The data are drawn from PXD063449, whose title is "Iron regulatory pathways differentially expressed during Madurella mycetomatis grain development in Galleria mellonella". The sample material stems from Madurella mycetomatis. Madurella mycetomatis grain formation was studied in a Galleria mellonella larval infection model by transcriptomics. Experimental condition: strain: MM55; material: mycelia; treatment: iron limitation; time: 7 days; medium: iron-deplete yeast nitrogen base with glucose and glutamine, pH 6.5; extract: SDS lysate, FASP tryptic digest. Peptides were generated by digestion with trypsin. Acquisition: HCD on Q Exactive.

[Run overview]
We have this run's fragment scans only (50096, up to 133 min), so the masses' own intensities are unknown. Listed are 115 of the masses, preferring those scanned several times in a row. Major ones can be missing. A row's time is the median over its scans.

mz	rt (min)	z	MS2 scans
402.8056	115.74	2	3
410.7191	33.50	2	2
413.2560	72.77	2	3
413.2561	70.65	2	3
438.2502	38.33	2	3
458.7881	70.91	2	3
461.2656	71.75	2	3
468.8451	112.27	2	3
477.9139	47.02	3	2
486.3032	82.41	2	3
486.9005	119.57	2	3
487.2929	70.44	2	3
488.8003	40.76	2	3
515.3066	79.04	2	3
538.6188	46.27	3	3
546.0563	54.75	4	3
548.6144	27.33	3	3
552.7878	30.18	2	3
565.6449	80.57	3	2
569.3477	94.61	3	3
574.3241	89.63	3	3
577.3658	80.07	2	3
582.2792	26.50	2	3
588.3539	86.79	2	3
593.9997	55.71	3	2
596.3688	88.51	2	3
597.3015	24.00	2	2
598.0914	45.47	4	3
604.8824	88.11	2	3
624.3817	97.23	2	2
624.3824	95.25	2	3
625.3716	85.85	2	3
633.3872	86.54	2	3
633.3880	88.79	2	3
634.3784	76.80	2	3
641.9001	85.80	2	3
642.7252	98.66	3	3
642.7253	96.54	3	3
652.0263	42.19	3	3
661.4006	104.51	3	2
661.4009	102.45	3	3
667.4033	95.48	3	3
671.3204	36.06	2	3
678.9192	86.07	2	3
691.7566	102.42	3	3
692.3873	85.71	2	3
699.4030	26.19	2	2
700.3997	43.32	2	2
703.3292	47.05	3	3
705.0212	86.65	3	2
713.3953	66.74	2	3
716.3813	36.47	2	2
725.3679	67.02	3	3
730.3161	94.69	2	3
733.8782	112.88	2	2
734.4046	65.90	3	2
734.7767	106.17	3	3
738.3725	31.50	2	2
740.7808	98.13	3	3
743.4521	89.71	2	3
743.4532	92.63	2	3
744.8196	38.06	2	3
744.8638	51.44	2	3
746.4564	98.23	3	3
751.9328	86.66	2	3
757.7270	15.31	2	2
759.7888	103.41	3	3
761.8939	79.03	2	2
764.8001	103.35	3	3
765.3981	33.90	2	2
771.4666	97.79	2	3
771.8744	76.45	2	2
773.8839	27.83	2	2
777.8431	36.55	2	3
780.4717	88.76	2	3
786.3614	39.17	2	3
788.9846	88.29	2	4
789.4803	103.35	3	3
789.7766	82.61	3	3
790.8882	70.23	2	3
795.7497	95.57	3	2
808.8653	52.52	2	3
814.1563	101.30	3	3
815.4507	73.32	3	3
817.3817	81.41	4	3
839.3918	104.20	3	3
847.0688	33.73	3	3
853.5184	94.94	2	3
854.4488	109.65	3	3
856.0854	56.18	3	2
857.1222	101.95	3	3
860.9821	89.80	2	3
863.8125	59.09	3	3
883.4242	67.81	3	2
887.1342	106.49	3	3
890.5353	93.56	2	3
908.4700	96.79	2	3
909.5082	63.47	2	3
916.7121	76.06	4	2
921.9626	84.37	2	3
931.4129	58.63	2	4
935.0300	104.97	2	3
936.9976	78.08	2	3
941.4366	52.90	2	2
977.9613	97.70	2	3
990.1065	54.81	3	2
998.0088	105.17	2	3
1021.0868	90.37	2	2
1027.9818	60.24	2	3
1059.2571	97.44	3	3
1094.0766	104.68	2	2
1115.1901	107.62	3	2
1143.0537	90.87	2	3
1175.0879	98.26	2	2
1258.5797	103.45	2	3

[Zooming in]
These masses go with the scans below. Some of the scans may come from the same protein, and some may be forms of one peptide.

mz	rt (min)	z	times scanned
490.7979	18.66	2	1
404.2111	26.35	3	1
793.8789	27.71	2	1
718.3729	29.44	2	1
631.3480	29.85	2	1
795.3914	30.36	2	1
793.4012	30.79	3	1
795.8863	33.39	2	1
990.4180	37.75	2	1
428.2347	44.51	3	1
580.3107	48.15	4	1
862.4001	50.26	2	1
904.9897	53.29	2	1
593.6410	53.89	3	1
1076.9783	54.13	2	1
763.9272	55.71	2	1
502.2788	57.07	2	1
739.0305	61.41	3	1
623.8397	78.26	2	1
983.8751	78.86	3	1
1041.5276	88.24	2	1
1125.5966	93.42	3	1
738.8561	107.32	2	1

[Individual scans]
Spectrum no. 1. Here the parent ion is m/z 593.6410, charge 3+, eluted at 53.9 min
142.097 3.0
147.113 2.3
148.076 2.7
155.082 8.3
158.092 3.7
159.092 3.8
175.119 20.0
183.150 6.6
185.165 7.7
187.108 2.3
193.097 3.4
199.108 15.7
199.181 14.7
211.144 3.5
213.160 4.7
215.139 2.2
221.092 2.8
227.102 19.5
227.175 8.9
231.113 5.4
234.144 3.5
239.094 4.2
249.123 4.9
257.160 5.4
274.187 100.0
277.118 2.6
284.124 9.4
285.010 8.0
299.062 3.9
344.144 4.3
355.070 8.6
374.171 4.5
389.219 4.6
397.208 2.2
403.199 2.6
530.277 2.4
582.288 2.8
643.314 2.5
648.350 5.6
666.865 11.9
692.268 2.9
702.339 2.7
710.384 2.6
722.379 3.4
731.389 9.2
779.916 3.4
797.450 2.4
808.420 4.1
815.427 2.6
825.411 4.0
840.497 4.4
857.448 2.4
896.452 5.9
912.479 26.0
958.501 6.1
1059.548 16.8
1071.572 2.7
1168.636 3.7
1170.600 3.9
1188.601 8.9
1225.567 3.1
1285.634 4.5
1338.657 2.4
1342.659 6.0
Peak annotations: internal-GP (155.082) | y1-NH3 (158.092) | y1 (175.119) | internal-PL-CO (183.150) | a2 (193.097) | internal-PE-CO (199.108) | internal-PL (211.144) | internal-LT (215.139) | b2 (221.092) | internal-PE (227.102) | internal-EF-CO (249.123) | y2-NH3 (257.160) | y2 (274.187) | internal-EF (277.118) | internal-GPE (284.124) | internal-PEF (374.171) | y3 (389.219) | y5-NH3 (643.314) | y11++ (666.865) | y12-H2O++ (722.379) | y12++ (731.389) | y13++ (779.916) | y14++ (808.420) | y7-NH3 (857.448) | y8-NH3 (958.501) | y9-NH3 (1071.572) | y10-NH3 (1168.636)
Top candidate: YGPEFPLTTIRDDVR
How sure: firm, 99%
Protein: Homoserine O-acetyltransferase (MMYC01_209222, A0A175VSP5)
Likely interfering peptide: LLVILDDVADKNAYSK, 3+, precursor 593.00. Ions: y1 (147.113) | b2 (227.175) | y2 (234.144) | y3 (397.208) | y5 (582.288) | y6 (710.384) | y7 (825.411) | y8 (896.452) | y11 (1225.567) | y12 (1338.657)

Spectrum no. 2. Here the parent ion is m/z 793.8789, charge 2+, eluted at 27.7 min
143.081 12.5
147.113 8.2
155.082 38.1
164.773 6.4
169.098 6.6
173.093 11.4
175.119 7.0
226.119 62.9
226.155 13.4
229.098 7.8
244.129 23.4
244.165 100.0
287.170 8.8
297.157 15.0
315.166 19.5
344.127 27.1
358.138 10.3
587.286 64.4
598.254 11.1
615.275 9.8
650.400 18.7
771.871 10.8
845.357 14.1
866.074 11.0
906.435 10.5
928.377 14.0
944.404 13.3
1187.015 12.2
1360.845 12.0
Peak annotations: internal-AA (143.081) | y1 (147.113) | b2-H2O (155.082) | b2 (173.093) | b3-H2O (226.119) | y2-H2O (226.155) | internal-PM (229.098) | b3 (244.129) | y2 (244.165) | a4 (287.170) | b4-H2O (297.157) | b4 (315.166) | internal-DPM (344.127) | internal-NQD (358.138) | y5 (587.286) | y8 (944.404)
Top candidate: ATAAASGLNQDPMDPK
How sure: good, 90%
Protein: ATP synthase F(0) complex subunit e, mitochondrial (MMYC01_200668, A0A175WGE8)

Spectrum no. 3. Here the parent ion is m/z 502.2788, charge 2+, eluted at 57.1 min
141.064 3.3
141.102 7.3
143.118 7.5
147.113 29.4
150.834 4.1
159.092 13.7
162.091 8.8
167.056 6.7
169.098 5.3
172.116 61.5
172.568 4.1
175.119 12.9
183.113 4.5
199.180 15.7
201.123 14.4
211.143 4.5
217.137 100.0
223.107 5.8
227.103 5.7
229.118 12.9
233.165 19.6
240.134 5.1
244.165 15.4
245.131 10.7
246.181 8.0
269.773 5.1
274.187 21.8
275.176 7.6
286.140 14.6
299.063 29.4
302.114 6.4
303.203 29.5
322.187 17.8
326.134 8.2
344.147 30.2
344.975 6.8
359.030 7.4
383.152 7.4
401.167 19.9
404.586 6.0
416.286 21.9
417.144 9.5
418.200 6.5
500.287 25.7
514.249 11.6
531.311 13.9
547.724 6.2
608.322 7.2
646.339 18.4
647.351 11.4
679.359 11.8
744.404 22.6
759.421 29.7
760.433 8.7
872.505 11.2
Peak annotations: y1 (147.113) | a2 (217.137) | b2 (245.131) | y2 (246.181) | internal-DLG (286.140) | y3 (303.203) | internal-LDD (344.147) | internal-DDLG (401.167) | y4 (416.286) | y5 (531.311) | y6 (646.339) | y7 (759.421) | y8 (872.505)
Top candidate: MLLDDLGVK
How sure: firm, 99%
Protein: Homoserine O-acetyltransferase (MMYC01_209222, A0A175VSP5)

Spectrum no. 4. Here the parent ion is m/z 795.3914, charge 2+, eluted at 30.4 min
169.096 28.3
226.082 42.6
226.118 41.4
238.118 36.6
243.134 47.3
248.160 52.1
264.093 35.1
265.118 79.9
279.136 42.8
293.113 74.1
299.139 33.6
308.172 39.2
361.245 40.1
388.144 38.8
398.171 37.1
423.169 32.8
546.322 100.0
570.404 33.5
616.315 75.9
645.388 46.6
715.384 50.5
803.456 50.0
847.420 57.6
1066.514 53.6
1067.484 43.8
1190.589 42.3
Peak annotations: y2 (248.160) | y3 (361.245) | b4 (388.144) | y5 (546.322) | y6 (645.388) | y8 (803.456)
Top candidate: DTNGAAEQSAVGQLTK
How sure: good, 90%
Protein: Homoserine O-acetyltransferase (MMYC01_209222, A0A175VSP5)

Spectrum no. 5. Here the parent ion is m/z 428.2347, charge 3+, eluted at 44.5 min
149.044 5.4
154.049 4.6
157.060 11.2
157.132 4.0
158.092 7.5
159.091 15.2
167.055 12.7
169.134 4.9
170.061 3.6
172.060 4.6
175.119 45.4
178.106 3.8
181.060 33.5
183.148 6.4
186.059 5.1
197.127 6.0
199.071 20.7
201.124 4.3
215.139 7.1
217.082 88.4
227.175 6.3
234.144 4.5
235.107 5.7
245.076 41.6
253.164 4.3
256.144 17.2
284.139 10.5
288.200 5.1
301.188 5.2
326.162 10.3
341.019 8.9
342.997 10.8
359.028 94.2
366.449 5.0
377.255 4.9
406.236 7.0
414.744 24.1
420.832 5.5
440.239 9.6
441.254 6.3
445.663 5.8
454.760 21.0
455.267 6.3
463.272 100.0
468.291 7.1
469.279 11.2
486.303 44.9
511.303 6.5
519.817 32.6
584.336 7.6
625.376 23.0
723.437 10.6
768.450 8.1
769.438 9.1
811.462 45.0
Peak annotations: y1-NH3 (158.092) | Imm-W (159.091) | y1 (175.119) | internal-TL-H2O (197.127) | internal-TL (215.139) | a2 (217.082) | b2 (245.076) | internal-PW-CO (256.144) | internal-PW (284.139) | y2 (288.200) | y6-NH3++ (406.236) | y6++ (414.744) | internal-PWR (440.239) | y7-NH3++ (454.760) | y7++ (463.272) | y4-H2O (468.291) | y4-NH3 (469.279) | y4 (486.303) | y8-NH3++ (511.303) | y8++ (519.817) | y9++ (584.336) | y5-NH3 (625.376) | y6-NH3 (811.462)
Top candidate: DELPWRPTLR
How sure: firm, 99%
Protein: Acyl-CoA synthetase short-chain family member 3, mitochondrial (MMYC01_208079, A0A175VYR7)

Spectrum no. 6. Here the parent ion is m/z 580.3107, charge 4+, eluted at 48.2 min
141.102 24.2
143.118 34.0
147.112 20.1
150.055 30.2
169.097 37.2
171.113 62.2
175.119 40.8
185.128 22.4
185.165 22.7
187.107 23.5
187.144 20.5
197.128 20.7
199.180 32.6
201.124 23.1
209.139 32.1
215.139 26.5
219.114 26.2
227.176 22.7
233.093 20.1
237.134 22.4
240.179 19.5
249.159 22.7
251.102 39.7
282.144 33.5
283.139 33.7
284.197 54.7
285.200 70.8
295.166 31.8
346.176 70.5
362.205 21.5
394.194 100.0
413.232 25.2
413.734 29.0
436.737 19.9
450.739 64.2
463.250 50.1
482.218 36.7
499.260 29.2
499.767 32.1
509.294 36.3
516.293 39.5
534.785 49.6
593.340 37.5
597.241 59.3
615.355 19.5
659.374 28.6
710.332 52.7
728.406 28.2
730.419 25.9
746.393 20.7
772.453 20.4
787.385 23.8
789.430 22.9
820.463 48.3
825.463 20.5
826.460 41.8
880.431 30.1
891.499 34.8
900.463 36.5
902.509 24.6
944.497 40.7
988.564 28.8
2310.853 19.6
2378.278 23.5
Peak annotations: y1 (147.112) | a2 (209.139) | b2 (237.134) | internal-VLA (284.197) | y3 (362.205) | b8++ (394.194) | b9++ (450.739) | y4 (463.250) | b10++ (499.260) | b11++ (534.785) | y6 (659.374) | y7-H2O (728.406) | y7 (746.393) | b8 (787.385) | b9 (900.463)
Top candidate: HVLAGHGDIPAILYDSPVTNTK
How sure: good, 90%
Protein: Acyl-CoA synthetase short-chain family member 3, mitochondrial (MMYC01_208079, A0A175VYR7)

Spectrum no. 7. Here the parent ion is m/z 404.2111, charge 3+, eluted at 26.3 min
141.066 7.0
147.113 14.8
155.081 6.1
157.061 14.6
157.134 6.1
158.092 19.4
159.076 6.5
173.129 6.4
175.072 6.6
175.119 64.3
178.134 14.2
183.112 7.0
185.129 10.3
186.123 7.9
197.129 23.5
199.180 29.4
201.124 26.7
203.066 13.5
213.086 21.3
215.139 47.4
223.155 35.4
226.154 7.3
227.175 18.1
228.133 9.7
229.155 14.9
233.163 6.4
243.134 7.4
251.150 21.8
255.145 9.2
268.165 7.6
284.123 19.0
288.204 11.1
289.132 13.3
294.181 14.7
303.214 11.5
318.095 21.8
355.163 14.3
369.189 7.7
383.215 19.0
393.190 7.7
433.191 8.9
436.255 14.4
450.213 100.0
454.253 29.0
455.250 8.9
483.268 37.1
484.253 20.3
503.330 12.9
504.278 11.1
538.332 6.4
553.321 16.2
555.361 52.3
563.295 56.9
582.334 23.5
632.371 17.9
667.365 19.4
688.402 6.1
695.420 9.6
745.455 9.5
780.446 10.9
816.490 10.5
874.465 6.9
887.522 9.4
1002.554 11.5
Peak annotations: y1-NH3 (158.092) | a2 (175.072) | y1 (175.119) | b2 (203.066) | b3 (318.095) | y3 (383.215) | y4 (454.253) | y5 (553.321) | y6 (667.365) | y7 (780.446)
Top candidate: SDDIINVAAHR
How sure: firm, 99%
Protein: Acyl-CoA synthetase short-chain family member 3, mitochondrial (MMYC01_208079, A0A175VYR7)

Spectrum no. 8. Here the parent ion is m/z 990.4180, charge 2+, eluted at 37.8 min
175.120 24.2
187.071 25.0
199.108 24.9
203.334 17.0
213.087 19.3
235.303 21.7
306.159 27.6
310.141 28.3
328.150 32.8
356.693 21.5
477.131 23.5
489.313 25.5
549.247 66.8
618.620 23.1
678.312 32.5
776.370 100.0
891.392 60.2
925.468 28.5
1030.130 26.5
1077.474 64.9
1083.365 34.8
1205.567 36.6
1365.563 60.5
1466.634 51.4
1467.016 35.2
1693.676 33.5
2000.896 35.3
Peak annotations: y1 (175.120) | b2 (187.071) | internal-TP (199.108) | y2 (306.159) | internal-ETP-H2O (310.141) | internal-ETP (328.150) | y5 (549.247) | y7 (776.370) | y8 (891.392) | y9 (1077.474) | y11 (1365.563)
Top candidate: GETPETC[+57.0215]QWDVQGGEMR
How sure: firm, 99%
Protein: non-specific serine/threonine protein kinase (MMYC01_201315, A0A175WFP3)

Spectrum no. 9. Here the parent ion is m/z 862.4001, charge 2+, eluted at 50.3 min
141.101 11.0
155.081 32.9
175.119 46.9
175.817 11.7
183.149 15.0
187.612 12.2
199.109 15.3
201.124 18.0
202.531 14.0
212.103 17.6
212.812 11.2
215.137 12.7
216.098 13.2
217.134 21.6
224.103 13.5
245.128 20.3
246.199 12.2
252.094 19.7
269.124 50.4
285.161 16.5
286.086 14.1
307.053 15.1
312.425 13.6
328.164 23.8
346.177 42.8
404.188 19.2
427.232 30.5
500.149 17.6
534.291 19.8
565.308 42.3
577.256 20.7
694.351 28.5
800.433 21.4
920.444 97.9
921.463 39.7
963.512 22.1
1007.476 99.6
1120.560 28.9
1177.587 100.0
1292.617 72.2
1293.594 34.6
Peak annotations: b2 (155.081) | y1 (175.119) | internal-LS (201.124) | internal-PN (212.103) | b3-NH3 (252.094) | b3 (269.124) | y4 (565.308) | y5 (694.351) | y7 (920.444) | y8 (1007.476) | y9 (1120.560) | y10 (1177.587) | y11 (1292.617)
Top candidate: GPNYDGLSPEELYNR
How sure: firm, 99%
Protein: non-specific serine/threonine protein kinase (MMYC01_201315, A0A175WFP3)

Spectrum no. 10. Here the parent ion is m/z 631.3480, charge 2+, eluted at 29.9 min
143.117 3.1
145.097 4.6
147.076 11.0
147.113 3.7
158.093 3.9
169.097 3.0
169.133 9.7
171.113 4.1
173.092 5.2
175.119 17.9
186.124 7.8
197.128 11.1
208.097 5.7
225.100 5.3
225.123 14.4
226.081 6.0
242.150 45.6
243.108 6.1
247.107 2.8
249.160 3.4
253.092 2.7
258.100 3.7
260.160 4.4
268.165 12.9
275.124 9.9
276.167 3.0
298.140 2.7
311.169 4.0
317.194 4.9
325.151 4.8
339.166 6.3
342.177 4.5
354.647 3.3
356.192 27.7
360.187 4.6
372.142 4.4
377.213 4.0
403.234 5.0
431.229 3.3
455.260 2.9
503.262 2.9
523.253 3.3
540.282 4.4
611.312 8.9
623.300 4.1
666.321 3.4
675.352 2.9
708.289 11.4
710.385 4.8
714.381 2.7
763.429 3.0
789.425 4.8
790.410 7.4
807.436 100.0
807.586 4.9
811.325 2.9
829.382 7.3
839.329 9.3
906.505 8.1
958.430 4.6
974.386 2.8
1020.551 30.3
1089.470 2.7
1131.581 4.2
Peak annotations: internal-VA-CO (143.117) | y1-NH3 (158.093) | internal-VP-CO (169.133) | internal-VA (171.113) | y1 (175.119) | internal-VP (197.128) | b2-NH3 (225.123) | b2 (242.150) | internal-QN (243.108) | internal-PVA (268.165) | y2 (276.167) | internal-NVP (311.169) | b3-NH3 (339.166) | internal-QNV (342.177) | b3 (356.192) | y3-NH3 (360.187) | y3 (377.213) | internal-PVAY (431.229) | b4 (455.260) | y4-NH3 (523.253) | y4 (540.282) | y5 (611.312) | y6 (710.385) | y7-H2O (789.425) | y7-NH3 (790.410) | y7 (807.436) | y8 (906.505) | y9 (1020.551) | y10-NH3 (1131.581)
Top candidate: LQNVPVAYTTR
How sure: firm, 99%
Protein: Homoserine O-acetyltransferase (MMYC01_209222, A0A175VSP5)
Likely interfering peptide: TAMEYYADAAR, 2+, precursor 631.28. Ions: b2 (173.092) | y3 (317.194) | y6 (666.321) | y7 (829.382) | y8 (958.430) | y9 (1089.470)

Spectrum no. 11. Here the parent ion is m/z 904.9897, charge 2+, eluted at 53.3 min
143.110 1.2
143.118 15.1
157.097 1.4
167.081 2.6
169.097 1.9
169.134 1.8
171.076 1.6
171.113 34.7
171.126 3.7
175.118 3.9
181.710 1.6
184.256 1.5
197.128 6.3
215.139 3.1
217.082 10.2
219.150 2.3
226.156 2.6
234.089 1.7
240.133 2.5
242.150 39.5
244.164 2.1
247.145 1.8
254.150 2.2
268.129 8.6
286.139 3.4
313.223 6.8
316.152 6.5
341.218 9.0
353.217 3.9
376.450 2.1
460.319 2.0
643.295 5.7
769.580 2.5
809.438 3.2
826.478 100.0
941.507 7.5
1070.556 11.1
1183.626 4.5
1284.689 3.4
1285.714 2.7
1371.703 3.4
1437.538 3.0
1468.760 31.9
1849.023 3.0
Peak annotations: a2 (143.118) | internal-GV (157.097) | internal-VP-CO (169.134) | b2 (171.113) | y1 (175.118) | internal-VP (197.128) | internal-TI (215.139) | b3 (242.150) | internal-PGV (254.150) | internal-PST-H2O (268.129) | internal-PST (286.139) | a4 (313.223) | b4 (341.218) | internal-PGVV (353.217) | internal-PSTIED (643.295) | y8 (826.478) | y9 (941.507) | y10 (1070.556) | y11 (1183.626) | y12 (1284.689) | y13 (1371.703) | y14 (1468.760)
Top candidate: AVAVPSTIEDPGVVEVAR
How sure: firm, 99%
Protein: Acyl-CoA synthetase short-chain family member 3, mitochondrial (MMYC01_208079, A0A175VYR7)

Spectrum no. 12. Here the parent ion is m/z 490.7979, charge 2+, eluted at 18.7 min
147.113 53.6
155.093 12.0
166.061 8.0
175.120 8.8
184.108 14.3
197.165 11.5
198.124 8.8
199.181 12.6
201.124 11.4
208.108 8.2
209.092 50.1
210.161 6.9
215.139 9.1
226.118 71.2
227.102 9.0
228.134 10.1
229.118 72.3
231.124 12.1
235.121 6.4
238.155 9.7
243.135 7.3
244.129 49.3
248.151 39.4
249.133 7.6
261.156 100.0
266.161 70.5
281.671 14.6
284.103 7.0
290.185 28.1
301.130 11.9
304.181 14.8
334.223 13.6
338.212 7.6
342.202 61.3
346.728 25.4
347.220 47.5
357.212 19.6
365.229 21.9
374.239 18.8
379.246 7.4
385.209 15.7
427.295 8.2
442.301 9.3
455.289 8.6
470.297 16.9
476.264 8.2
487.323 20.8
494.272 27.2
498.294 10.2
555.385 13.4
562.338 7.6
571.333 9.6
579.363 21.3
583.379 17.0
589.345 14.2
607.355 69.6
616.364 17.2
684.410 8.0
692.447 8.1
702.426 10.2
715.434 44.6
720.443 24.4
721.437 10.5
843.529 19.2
Peak annotations: y1 (147.113) | internal-VE-CO (201.124) | internal-EL-CO (215.139) | internal-IN (228.134) | internal-VE (229.118) | internal-EL (243.135) | y2-NH3 (244.129) | b2-H2O (248.151) | b2-NH3 (249.133) | y2 (261.156) | b2 (266.161) | b5++ (304.181) | internal-VEL (342.202) | b3-H2O (347.220) | y3-NH3 (357.212) | b3 (365.229) | y3 (374.239) | internal-VELI (455.289) | y4-NH3 (470.297) | b4-H2O (476.264) | y4 (487.323) | b4 (494.272) | a5 (579.363) | b5-H2O (589.345) | b5 (607.355) | y5 (616.364) | a6 (692.447) | b6-H2O (702.426) | y6 (715.434) | b6 (720.443) | y7 (843.529)
Top candidate: HKVELINK
How sure: firm, 99%
Protein: ATP synthase F(0) complex subunit e, mitochondrial (MMYC01_200668, A0A175WGE8)

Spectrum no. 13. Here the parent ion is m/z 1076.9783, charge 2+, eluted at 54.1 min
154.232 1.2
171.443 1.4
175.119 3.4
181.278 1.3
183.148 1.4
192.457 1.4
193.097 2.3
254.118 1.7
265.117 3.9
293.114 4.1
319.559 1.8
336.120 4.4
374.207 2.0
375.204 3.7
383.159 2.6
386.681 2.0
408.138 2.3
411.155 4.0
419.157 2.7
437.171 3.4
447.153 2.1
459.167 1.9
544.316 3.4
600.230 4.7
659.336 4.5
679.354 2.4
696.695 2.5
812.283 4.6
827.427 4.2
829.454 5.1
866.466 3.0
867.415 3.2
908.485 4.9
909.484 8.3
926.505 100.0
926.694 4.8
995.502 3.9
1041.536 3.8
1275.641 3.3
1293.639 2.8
Peak annotations: y1 (175.119) | a2 (265.117) | b2 (293.114) | internal-DGY (336.120) | b3 (408.138) | b4-H2O (447.153) | y6 (544.316) | y9 (829.454) | y10-NH3 (909.484) | y10 (926.505) | y11 (1041.536) | y13 (1275.641)
Top candidate: YEDGYYSFSDPPSTGLGAAR
How sure: good, 90%
Protein: Homoserine O-acetyltransferase (MMYC01_209222, A0A175VSP5)

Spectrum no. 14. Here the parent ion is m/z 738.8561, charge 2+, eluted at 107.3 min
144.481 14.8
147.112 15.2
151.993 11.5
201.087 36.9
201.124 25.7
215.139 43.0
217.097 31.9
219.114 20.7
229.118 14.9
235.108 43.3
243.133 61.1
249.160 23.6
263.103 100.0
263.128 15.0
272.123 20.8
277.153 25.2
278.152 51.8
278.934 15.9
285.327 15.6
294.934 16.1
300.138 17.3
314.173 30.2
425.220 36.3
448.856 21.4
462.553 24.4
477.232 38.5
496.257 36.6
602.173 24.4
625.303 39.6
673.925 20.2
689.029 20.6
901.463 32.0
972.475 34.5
Peak annotations: y1 (147.112) | a2 (235.108) | b2 (263.103) | y2 (278.152) | internal-LEA (314.173) | y3 (425.220) | internal-LEAY (477.232) | y4 (496.257) | y5 (625.303) | y8 (972.475)
Top candidate: FDLEAYIEAFMK
How sure: firm, 99%
Protein: ATP synthase F(0) complex subunit e, mitochondrial (MMYC01_200668, A0A175WGE8)

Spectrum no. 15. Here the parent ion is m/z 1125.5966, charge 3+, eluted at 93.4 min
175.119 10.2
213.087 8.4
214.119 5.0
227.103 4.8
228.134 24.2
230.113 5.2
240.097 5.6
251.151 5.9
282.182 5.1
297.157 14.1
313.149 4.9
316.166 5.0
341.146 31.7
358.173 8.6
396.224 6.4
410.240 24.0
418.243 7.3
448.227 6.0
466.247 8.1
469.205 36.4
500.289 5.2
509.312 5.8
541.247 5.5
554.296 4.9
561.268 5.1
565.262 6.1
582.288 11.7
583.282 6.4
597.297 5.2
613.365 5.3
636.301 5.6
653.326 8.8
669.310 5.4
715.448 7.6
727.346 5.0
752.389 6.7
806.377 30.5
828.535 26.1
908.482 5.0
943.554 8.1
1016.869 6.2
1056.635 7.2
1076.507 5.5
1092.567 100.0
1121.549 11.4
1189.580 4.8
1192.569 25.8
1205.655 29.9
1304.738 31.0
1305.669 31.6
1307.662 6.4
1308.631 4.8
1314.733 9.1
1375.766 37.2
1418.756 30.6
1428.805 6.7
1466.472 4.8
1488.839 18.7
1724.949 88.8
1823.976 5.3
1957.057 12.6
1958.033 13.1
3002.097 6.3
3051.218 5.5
Peak annotations: y1 (175.119) | internal-PD (213.087) | internal-PE (227.103) | b2 (251.151) | internal-SQP (313.149) | internal-PFA (316.166) | internal-PEN (341.146) | y4 (418.243) | b4-H2O (448.227) | b4 (466.247) | internal-QPEN (469.205) | internal-PFAAL (500.289) | b10++ (561.268) | internal-PDQQI (582.288) | b12++ (653.326) | b7 (806.377) | y8 (908.482) | y10 (1092.567) | b10 (1121.549) | b11 (1192.569) | y11 (1205.655) | y12 (1304.738) | b12 (1305.669) | b24++ (1307.662) | y13 (1375.766) | b13 (1418.756) | y14 (1488.839) | y18 (1957.057)
Top candidate: IHSQPENPFAALIPDQQIAVIPSFTLESGVR
How sure: firm, 99%
Protein: Homoserine O-acetyltransferase (MMYC01_209222, A0A175VSP5)

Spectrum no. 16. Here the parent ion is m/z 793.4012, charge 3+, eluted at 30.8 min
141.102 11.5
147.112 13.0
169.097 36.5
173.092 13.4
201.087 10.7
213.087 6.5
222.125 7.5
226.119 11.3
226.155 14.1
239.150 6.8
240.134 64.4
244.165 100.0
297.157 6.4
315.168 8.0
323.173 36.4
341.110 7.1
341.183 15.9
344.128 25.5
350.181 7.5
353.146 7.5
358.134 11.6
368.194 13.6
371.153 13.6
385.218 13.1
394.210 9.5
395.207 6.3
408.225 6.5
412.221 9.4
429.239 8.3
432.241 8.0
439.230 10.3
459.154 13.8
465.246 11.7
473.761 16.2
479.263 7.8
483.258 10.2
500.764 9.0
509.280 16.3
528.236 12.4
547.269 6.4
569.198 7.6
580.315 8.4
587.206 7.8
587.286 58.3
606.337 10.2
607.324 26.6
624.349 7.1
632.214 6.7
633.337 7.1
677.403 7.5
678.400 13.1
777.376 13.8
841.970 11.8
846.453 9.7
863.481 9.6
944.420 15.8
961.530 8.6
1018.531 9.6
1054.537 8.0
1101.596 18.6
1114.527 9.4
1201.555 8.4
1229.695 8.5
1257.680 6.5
Against scan 2, the neutral mass is about 791.44 Da heavier. Shared peaks include that scan's y1, y2, y5 and y8.
Peak annotations: internal-PA-CO (141.102) | y1 (147.112) | internal-PA (169.097) | internal-AT (173.092) | internal-DP (213.087) | internal-QP (226.119) | y2-H2O (226.155) | b2-H2O (239.150) | b2-NH3 (240.134) | y2 (244.165) | internal-QPA (297.157) | internal-AATA (315.168) | y3-H2O (341.183) | internal-DPM (344.128) | internal-NQD (358.134) | b3-NH3 (368.194) | b3 (385.218) | internal-PAAPA (408.225) | internal-PAATA (412.221) | b9++ (432.241) | internal-DPMD (459.154) | b4-NH3 (465.246) | b10-H2O++ (473.761) | internal-PAAPAA (479.263) | internal-PAATAA (483.258) | b11-H2O++ (509.280) | b13-H2O++ (580.315) | y5 (587.286) | b6-H2O (606.337) | b6-NH3 (607.324) | b6 (624.349) | b9-NH3 (846.453) | b9 (863.481) | y8 (944.420) | b11-NH3 (1018.531) | y10 (1114.527) | y11 (1201.555)
Top candidate: QKQPAAPAATAAASGLNQDPMDPK
How sure: good, 90%
Protein: ATP synthase F(0) complex subunit e, mitochondrial (MMYC01_200668, A0A175WGE8)

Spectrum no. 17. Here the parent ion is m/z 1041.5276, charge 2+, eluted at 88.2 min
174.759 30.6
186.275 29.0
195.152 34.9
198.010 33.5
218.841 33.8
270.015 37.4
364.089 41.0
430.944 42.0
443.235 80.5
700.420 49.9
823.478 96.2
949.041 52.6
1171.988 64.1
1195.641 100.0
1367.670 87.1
Peak annotations: y5 (443.235) | y9 (823.478) | y11 (1195.641) | y13 (1367.670)
Top candidate: ALTGSADVGDWWGPLLGGPGR
How sure: tentative, 60%
Close rivals: other (tentative, 40%)
Protein: Homoserine O-acetyltransferase (MMYC01_209222, A0A175VSP5), if the peptide is right

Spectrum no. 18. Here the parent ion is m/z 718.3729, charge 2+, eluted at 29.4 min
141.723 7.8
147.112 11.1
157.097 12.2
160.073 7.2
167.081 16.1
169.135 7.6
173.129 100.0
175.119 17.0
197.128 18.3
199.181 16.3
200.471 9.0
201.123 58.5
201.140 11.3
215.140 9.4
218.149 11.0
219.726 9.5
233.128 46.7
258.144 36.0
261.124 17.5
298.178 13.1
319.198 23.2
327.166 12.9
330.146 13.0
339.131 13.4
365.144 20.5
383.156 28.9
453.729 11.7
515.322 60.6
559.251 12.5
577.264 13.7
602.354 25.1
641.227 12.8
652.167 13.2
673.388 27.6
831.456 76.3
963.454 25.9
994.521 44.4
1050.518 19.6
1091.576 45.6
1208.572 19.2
Peak annotations: y1 (147.112) | internal-PV-CO (169.135) | a2 (173.129) | internal-PV (197.128) | b2 (201.123) | y2 (218.149) | internal-PY-CO (233.128) | b3 (258.144) | internal-PY (261.124) | internal-PVT (298.178) | y3 (319.198) | b4-H2O (327.166) | y5 (515.322) | internal-PYGTAS (577.264) | y6 (602.354) | y7 (673.388) | y9 (831.456) | y10 (994.521) | y11 (1091.576)
Top candidate: SLGSPYGTASPVTAK
How sure: firm, 99%
Protein: Homoserine O-acetyltransferase (MMYC01_209222, A0A175VSP5)

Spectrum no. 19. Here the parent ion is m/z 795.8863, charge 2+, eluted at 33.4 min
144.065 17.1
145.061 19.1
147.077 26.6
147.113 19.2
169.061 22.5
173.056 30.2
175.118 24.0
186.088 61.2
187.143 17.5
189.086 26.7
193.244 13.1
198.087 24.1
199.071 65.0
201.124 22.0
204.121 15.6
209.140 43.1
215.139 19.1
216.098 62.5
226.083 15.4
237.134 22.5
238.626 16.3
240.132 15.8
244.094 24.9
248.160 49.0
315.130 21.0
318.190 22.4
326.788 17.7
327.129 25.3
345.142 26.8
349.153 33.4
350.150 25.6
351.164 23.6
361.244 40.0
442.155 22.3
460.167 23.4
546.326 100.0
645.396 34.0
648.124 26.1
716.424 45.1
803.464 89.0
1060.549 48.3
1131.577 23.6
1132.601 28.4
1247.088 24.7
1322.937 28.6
Compared with scan 4, the neutral mass is about 0.99 Da heavier. Recurring here: that scan's y2, y3, y5, y6 and y8.
Peak annotations: internal-N[+0.9840]G-CO (145.061) | y1 (147.113) | internal-N[+0.9840]G (173.056) | internal-GQ (186.088) | internal-LT-CO (187.143) | a2 (189.086) | internal-QS-H2O (198.087) | b2-H2O (199.071) | internal-LT (215.139) | internal-QS (216.098) | internal-N[+0.9840]GA (244.094) | y2 (248.160) | internal-N[+0.9840]GAA (315.130) | internal-EQS-H2O (327.129) | internal-EQS (345.142) | y3 (361.244) | b5-H2O (442.155) | b5 (460.167) | y5 (546.326) | y6 (645.396) | y7 (716.424) | y8 (803.464) | y10 (1060.549)
Top candidate: DTN[+0.9840]GAAEQSAVGQLTK
How sure: good, 90%
Protein: Homoserine O-acetyltransferase (MMYC01_209222, A0A175VSP5)

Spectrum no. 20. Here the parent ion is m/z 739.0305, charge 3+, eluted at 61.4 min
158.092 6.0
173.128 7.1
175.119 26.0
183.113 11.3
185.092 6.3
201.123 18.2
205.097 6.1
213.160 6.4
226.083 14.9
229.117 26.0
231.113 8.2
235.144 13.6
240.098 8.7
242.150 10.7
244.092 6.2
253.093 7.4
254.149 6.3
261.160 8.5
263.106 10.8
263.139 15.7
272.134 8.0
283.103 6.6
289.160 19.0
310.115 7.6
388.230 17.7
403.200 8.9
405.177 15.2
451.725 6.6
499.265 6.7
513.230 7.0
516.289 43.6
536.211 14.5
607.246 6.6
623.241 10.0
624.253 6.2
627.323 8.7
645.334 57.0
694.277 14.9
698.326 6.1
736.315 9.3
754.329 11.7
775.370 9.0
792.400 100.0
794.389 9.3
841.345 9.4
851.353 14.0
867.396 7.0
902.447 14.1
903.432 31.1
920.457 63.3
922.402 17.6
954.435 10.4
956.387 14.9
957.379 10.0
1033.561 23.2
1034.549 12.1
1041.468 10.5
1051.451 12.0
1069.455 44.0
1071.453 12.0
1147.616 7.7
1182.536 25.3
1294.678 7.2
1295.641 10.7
Peak annotations: y1-NH3 (158.092) | y1 (175.119) | internal-SP (185.092) | a2 (201.123) | b2 (229.117) | internal-LQ (242.150) | internal-HD (253.093) | internal-FL (261.160) | y2-NH3 (272.134) | y2 (289.160) | internal-GHD (310.115) | y3 (388.230) | internal-QFE (405.177) | y7-H2O++ (451.725) | y4-NH3 (499.265) | y4 (516.289) | internal-PEGHD (536.211) | internal-PEGHDA (607.246) | y5-H2O (627.323) | y5 (645.334) | b7 (736.315) | y6-NH3 (775.370) | y6 (792.400) | b8 (851.353) | y7-H2O (902.447) | y7-NH3 (903.432) | y7 (920.457) | b9 (922.402) | y8 (1033.561) | a10 (1041.468) | b10-H2O (1051.451) | b10 (1069.455) | b11 (1182.536) | b12 (1295.641)
Top candidate: IDSPEGHDAFLLQFEQVNR
How sure: firm, 99%
Protein: Homoserine O-acetyltransferase (MMYC01_209222, A0A175VSP5)

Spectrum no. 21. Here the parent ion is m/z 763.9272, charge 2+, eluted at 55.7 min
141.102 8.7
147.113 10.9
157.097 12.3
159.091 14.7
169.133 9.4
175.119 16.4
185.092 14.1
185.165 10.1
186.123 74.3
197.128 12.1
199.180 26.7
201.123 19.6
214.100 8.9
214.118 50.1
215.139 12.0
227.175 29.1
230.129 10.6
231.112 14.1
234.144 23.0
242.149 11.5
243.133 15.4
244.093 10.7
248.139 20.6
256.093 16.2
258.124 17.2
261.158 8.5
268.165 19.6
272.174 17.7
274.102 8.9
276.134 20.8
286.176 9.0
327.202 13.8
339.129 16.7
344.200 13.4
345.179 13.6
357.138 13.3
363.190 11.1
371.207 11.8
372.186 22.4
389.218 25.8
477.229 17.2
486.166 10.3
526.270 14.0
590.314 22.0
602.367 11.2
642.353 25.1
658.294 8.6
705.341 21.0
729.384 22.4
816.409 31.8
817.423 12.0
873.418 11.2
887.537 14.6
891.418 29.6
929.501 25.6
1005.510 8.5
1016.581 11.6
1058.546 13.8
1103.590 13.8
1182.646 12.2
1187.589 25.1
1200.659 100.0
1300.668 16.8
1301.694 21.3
Peak annotations: y1 (175.119) | a2 (199.180) | b2 (227.175) | y2 (272.174) | y6 (642.353) | y7 (729.384) | y8 (816.409) | y9 (929.501) | y10 (1058.546) | y11 (1187.589) | y12 (1300.668)
Top candidate: ILLEELSSPSSVPR
How sure: firm, 99%
Protein: Uncharacterized protein (MMYC01_204013, A0A175W5M1)
Likely interfering peptide: DGTTM[+15.9949]LWDLNESK, 2+, precursor 763.35. Ions: y1 (147.113) | y2 (234.144) | b3 (274.102) | y4 (477.229) | y5 (590.314) | y6 (705.341) | y7 (891.418)

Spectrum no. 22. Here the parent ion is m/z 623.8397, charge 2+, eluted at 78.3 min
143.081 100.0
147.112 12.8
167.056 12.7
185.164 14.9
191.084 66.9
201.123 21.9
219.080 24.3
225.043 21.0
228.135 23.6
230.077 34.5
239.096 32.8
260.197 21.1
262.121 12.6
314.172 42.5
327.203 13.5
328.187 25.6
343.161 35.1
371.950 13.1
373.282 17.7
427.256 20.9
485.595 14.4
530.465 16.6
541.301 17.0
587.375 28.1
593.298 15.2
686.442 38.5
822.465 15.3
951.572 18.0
Peak annotations: y1 (147.112) | a2 (191.084) | b2 (219.080) | y2 (260.197) | internal-VVD (314.172) | internal-NLV (327.203) | internal-VDL (328.187) | internal-DNL (343.161) | y3 (373.282) | internal-LVVD (427.256) | y5 (587.375) | y6 (686.442)
Top candidate: SMDNLVVDLLK
How sure: good, 95%
Protein: mRNA-decapping enzyme 1B (MMYC01_204425, A0A175W732)

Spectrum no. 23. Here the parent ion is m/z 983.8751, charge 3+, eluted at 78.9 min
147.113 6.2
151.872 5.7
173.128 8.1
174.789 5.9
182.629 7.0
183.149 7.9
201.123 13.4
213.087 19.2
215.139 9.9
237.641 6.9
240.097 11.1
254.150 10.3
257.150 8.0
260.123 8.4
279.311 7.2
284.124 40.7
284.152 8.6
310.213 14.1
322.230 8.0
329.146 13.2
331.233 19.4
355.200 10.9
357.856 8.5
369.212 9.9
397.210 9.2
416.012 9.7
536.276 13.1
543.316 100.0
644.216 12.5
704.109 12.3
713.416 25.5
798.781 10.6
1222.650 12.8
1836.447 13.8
Peak annotations: y1 (147.113) | a2 (173.128) | b2 (201.123) | internal-TGT (260.123) | internal-PDA (284.124) | internal-PLV (310.213) | internal-EQA (329.146) | y3 (331.233) | internal-IPDA (397.210) | y5 (543.316) | y7 (713.416)
Top candidate: LSTGTLEQAITSHPLVTEASVVGIPDALK via the M+2 peak
How sure: tentative, 60%
Close rivals: other (tentative, 40%)
Protein: Acyl-CoA synthetase short-chain family member 3, mitochondrial (MMYC01_208079, A0A175VYR7), if the peptide is right

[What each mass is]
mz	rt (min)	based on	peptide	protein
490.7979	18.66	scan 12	HKVELINK	ATP synthase F(0) complex subunit e, mitochondrial (A0A175WGE8)
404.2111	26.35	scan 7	SDDIINVAAHR	Acyl-CoA synthetase short-chain family member 3, mitochondrial (A0A175VYR7)
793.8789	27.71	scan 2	ATAAASGLNQDPMDPK	ATP synthase F(0) complex subunit e, mitochondrial (A0A175WGE8)
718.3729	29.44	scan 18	SLGSPYGTASPVTAK	Homoserine O-acetyltransferase (A0A175VSP5)
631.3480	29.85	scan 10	LQNVPVAYTTR	Homoserine O-acetyltransferase (A0A175VSP5)
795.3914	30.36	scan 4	DTNGAAEQSAVGQLTK	Homoserine O-acetyltransferase (A0A175VSP5)
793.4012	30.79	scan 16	QKQPAAPAATAAASGLNQDPMDPK	ATP synthase F(0) complex subunit e, mitochondrial (A0A175WGE8)
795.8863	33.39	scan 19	DTN[+0.9840]GAAEQSAVGQLTK	Homoserine O-acetyltransferase (A0A175VSP5)
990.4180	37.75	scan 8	GETPETC[+57.0215]QWDVQGGEMR	non-specific serine/threonine protein kinase (A0A175WFP3)
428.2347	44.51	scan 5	DELPWRPTLR	Acyl-CoA synthetase short-chain family member 3, mitochondrial (A0A175VYR7)
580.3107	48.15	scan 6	HVLAGHGDIPAILYDSPVTNTK	Acyl-CoA synthetase short-chain family member 3, mitochondrial (A0A175VYR7)
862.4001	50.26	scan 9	GPNYDGLSPEELYNR	non-specific serine/threonine protein kinase (A0A175WFP3)
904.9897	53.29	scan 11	AVAVPSTIEDPGVVEVAR	Acyl-CoA synthetase short-chain family member 3, mitochondrial (A0A175VYR7)
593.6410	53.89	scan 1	YGPEFPLTTIRDDVR	Homoserine O-acetyltransferase (A0A175VSP5)
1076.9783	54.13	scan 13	YEDGYYSFSDPPSTGLGAAR	Homoserine O-acetyltransferase (A0A175VSP5)
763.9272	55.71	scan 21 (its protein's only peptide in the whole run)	ILLEELSSPSSVPR	Uncharacterized protein (A0A175W5M1) (rests on one peptide)
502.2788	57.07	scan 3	MLLDDLGVK	Homoserine O-acetyltransferase (A0A175VSP5)
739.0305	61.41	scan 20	IDSPEGHDAFLLQFEQVNR	Homoserine O-acetyltransferase (A0A175VSP5)
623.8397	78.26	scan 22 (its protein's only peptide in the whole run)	SMDNLVVDLLK	mRNA-decapping enzyme 1B (A0A175W732) (rests on one peptide)
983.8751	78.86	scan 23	LSTGTLEQAITSHPLVTEASVVGIPDALK via the M+2 peak (uncertain)	Acyl-CoA synthetase short-chain family member 3, mitochondrial (A0A175VYR7), if the peptide is right
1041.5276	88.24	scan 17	ALTGSADVGDWWGPLLGGPGR (uncertain)	Homoserine O-acetyltransferase (A0A175VSP5), if the peptide is right
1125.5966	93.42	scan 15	IHSQPENPFAALIPDQQIAVIPSFTLESGVR	Homoserine O-acetyltransferase (A0A175VSP5)
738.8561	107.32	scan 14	FDLEAYIEAFMK	ATP synthase F(0) complex subunit e, mitochondrial (A0A175WGE8)

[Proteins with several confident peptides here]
- Scans 1, 3, 4, 10, 13, 15, 18, 19 and 20: 8 peptides of Homoserine O-acetyltransferase (MMYC01_209222, A0A175VSP5). These scans cover residues 19-60, 110-124, 133-147, 151-159, 218-237, 430-448 and 465-480 of its 495 residues. Scan 17 may belong here too.
- Scans 2, 12, 14 and 16: 4 peptides of ATP synthase F(0) complex subunit e, mitochondrial (MMYC01_200668, A0A175WGE8). These scans cover residues 44-51 and 59-94 of its 97 residues.
- Scans 5, 6, 7 and 11: 4 peptides of Acyl-CoA synthetase short-chain family member 3, mitochondrial (MMYC01_208079, A0A175VYR7). These scans cover residues 71-92, 210-219, 536-546 and 650-667 of its 696 residues. Scan 23 may belong here too.
- Scans 8 and 9: 2 peptides of non-specific serine/threonine protein kinase (MMYC01_201315, A0A175WFP3). These scans cover residues 189-203 and 372-388 of its 434 residues.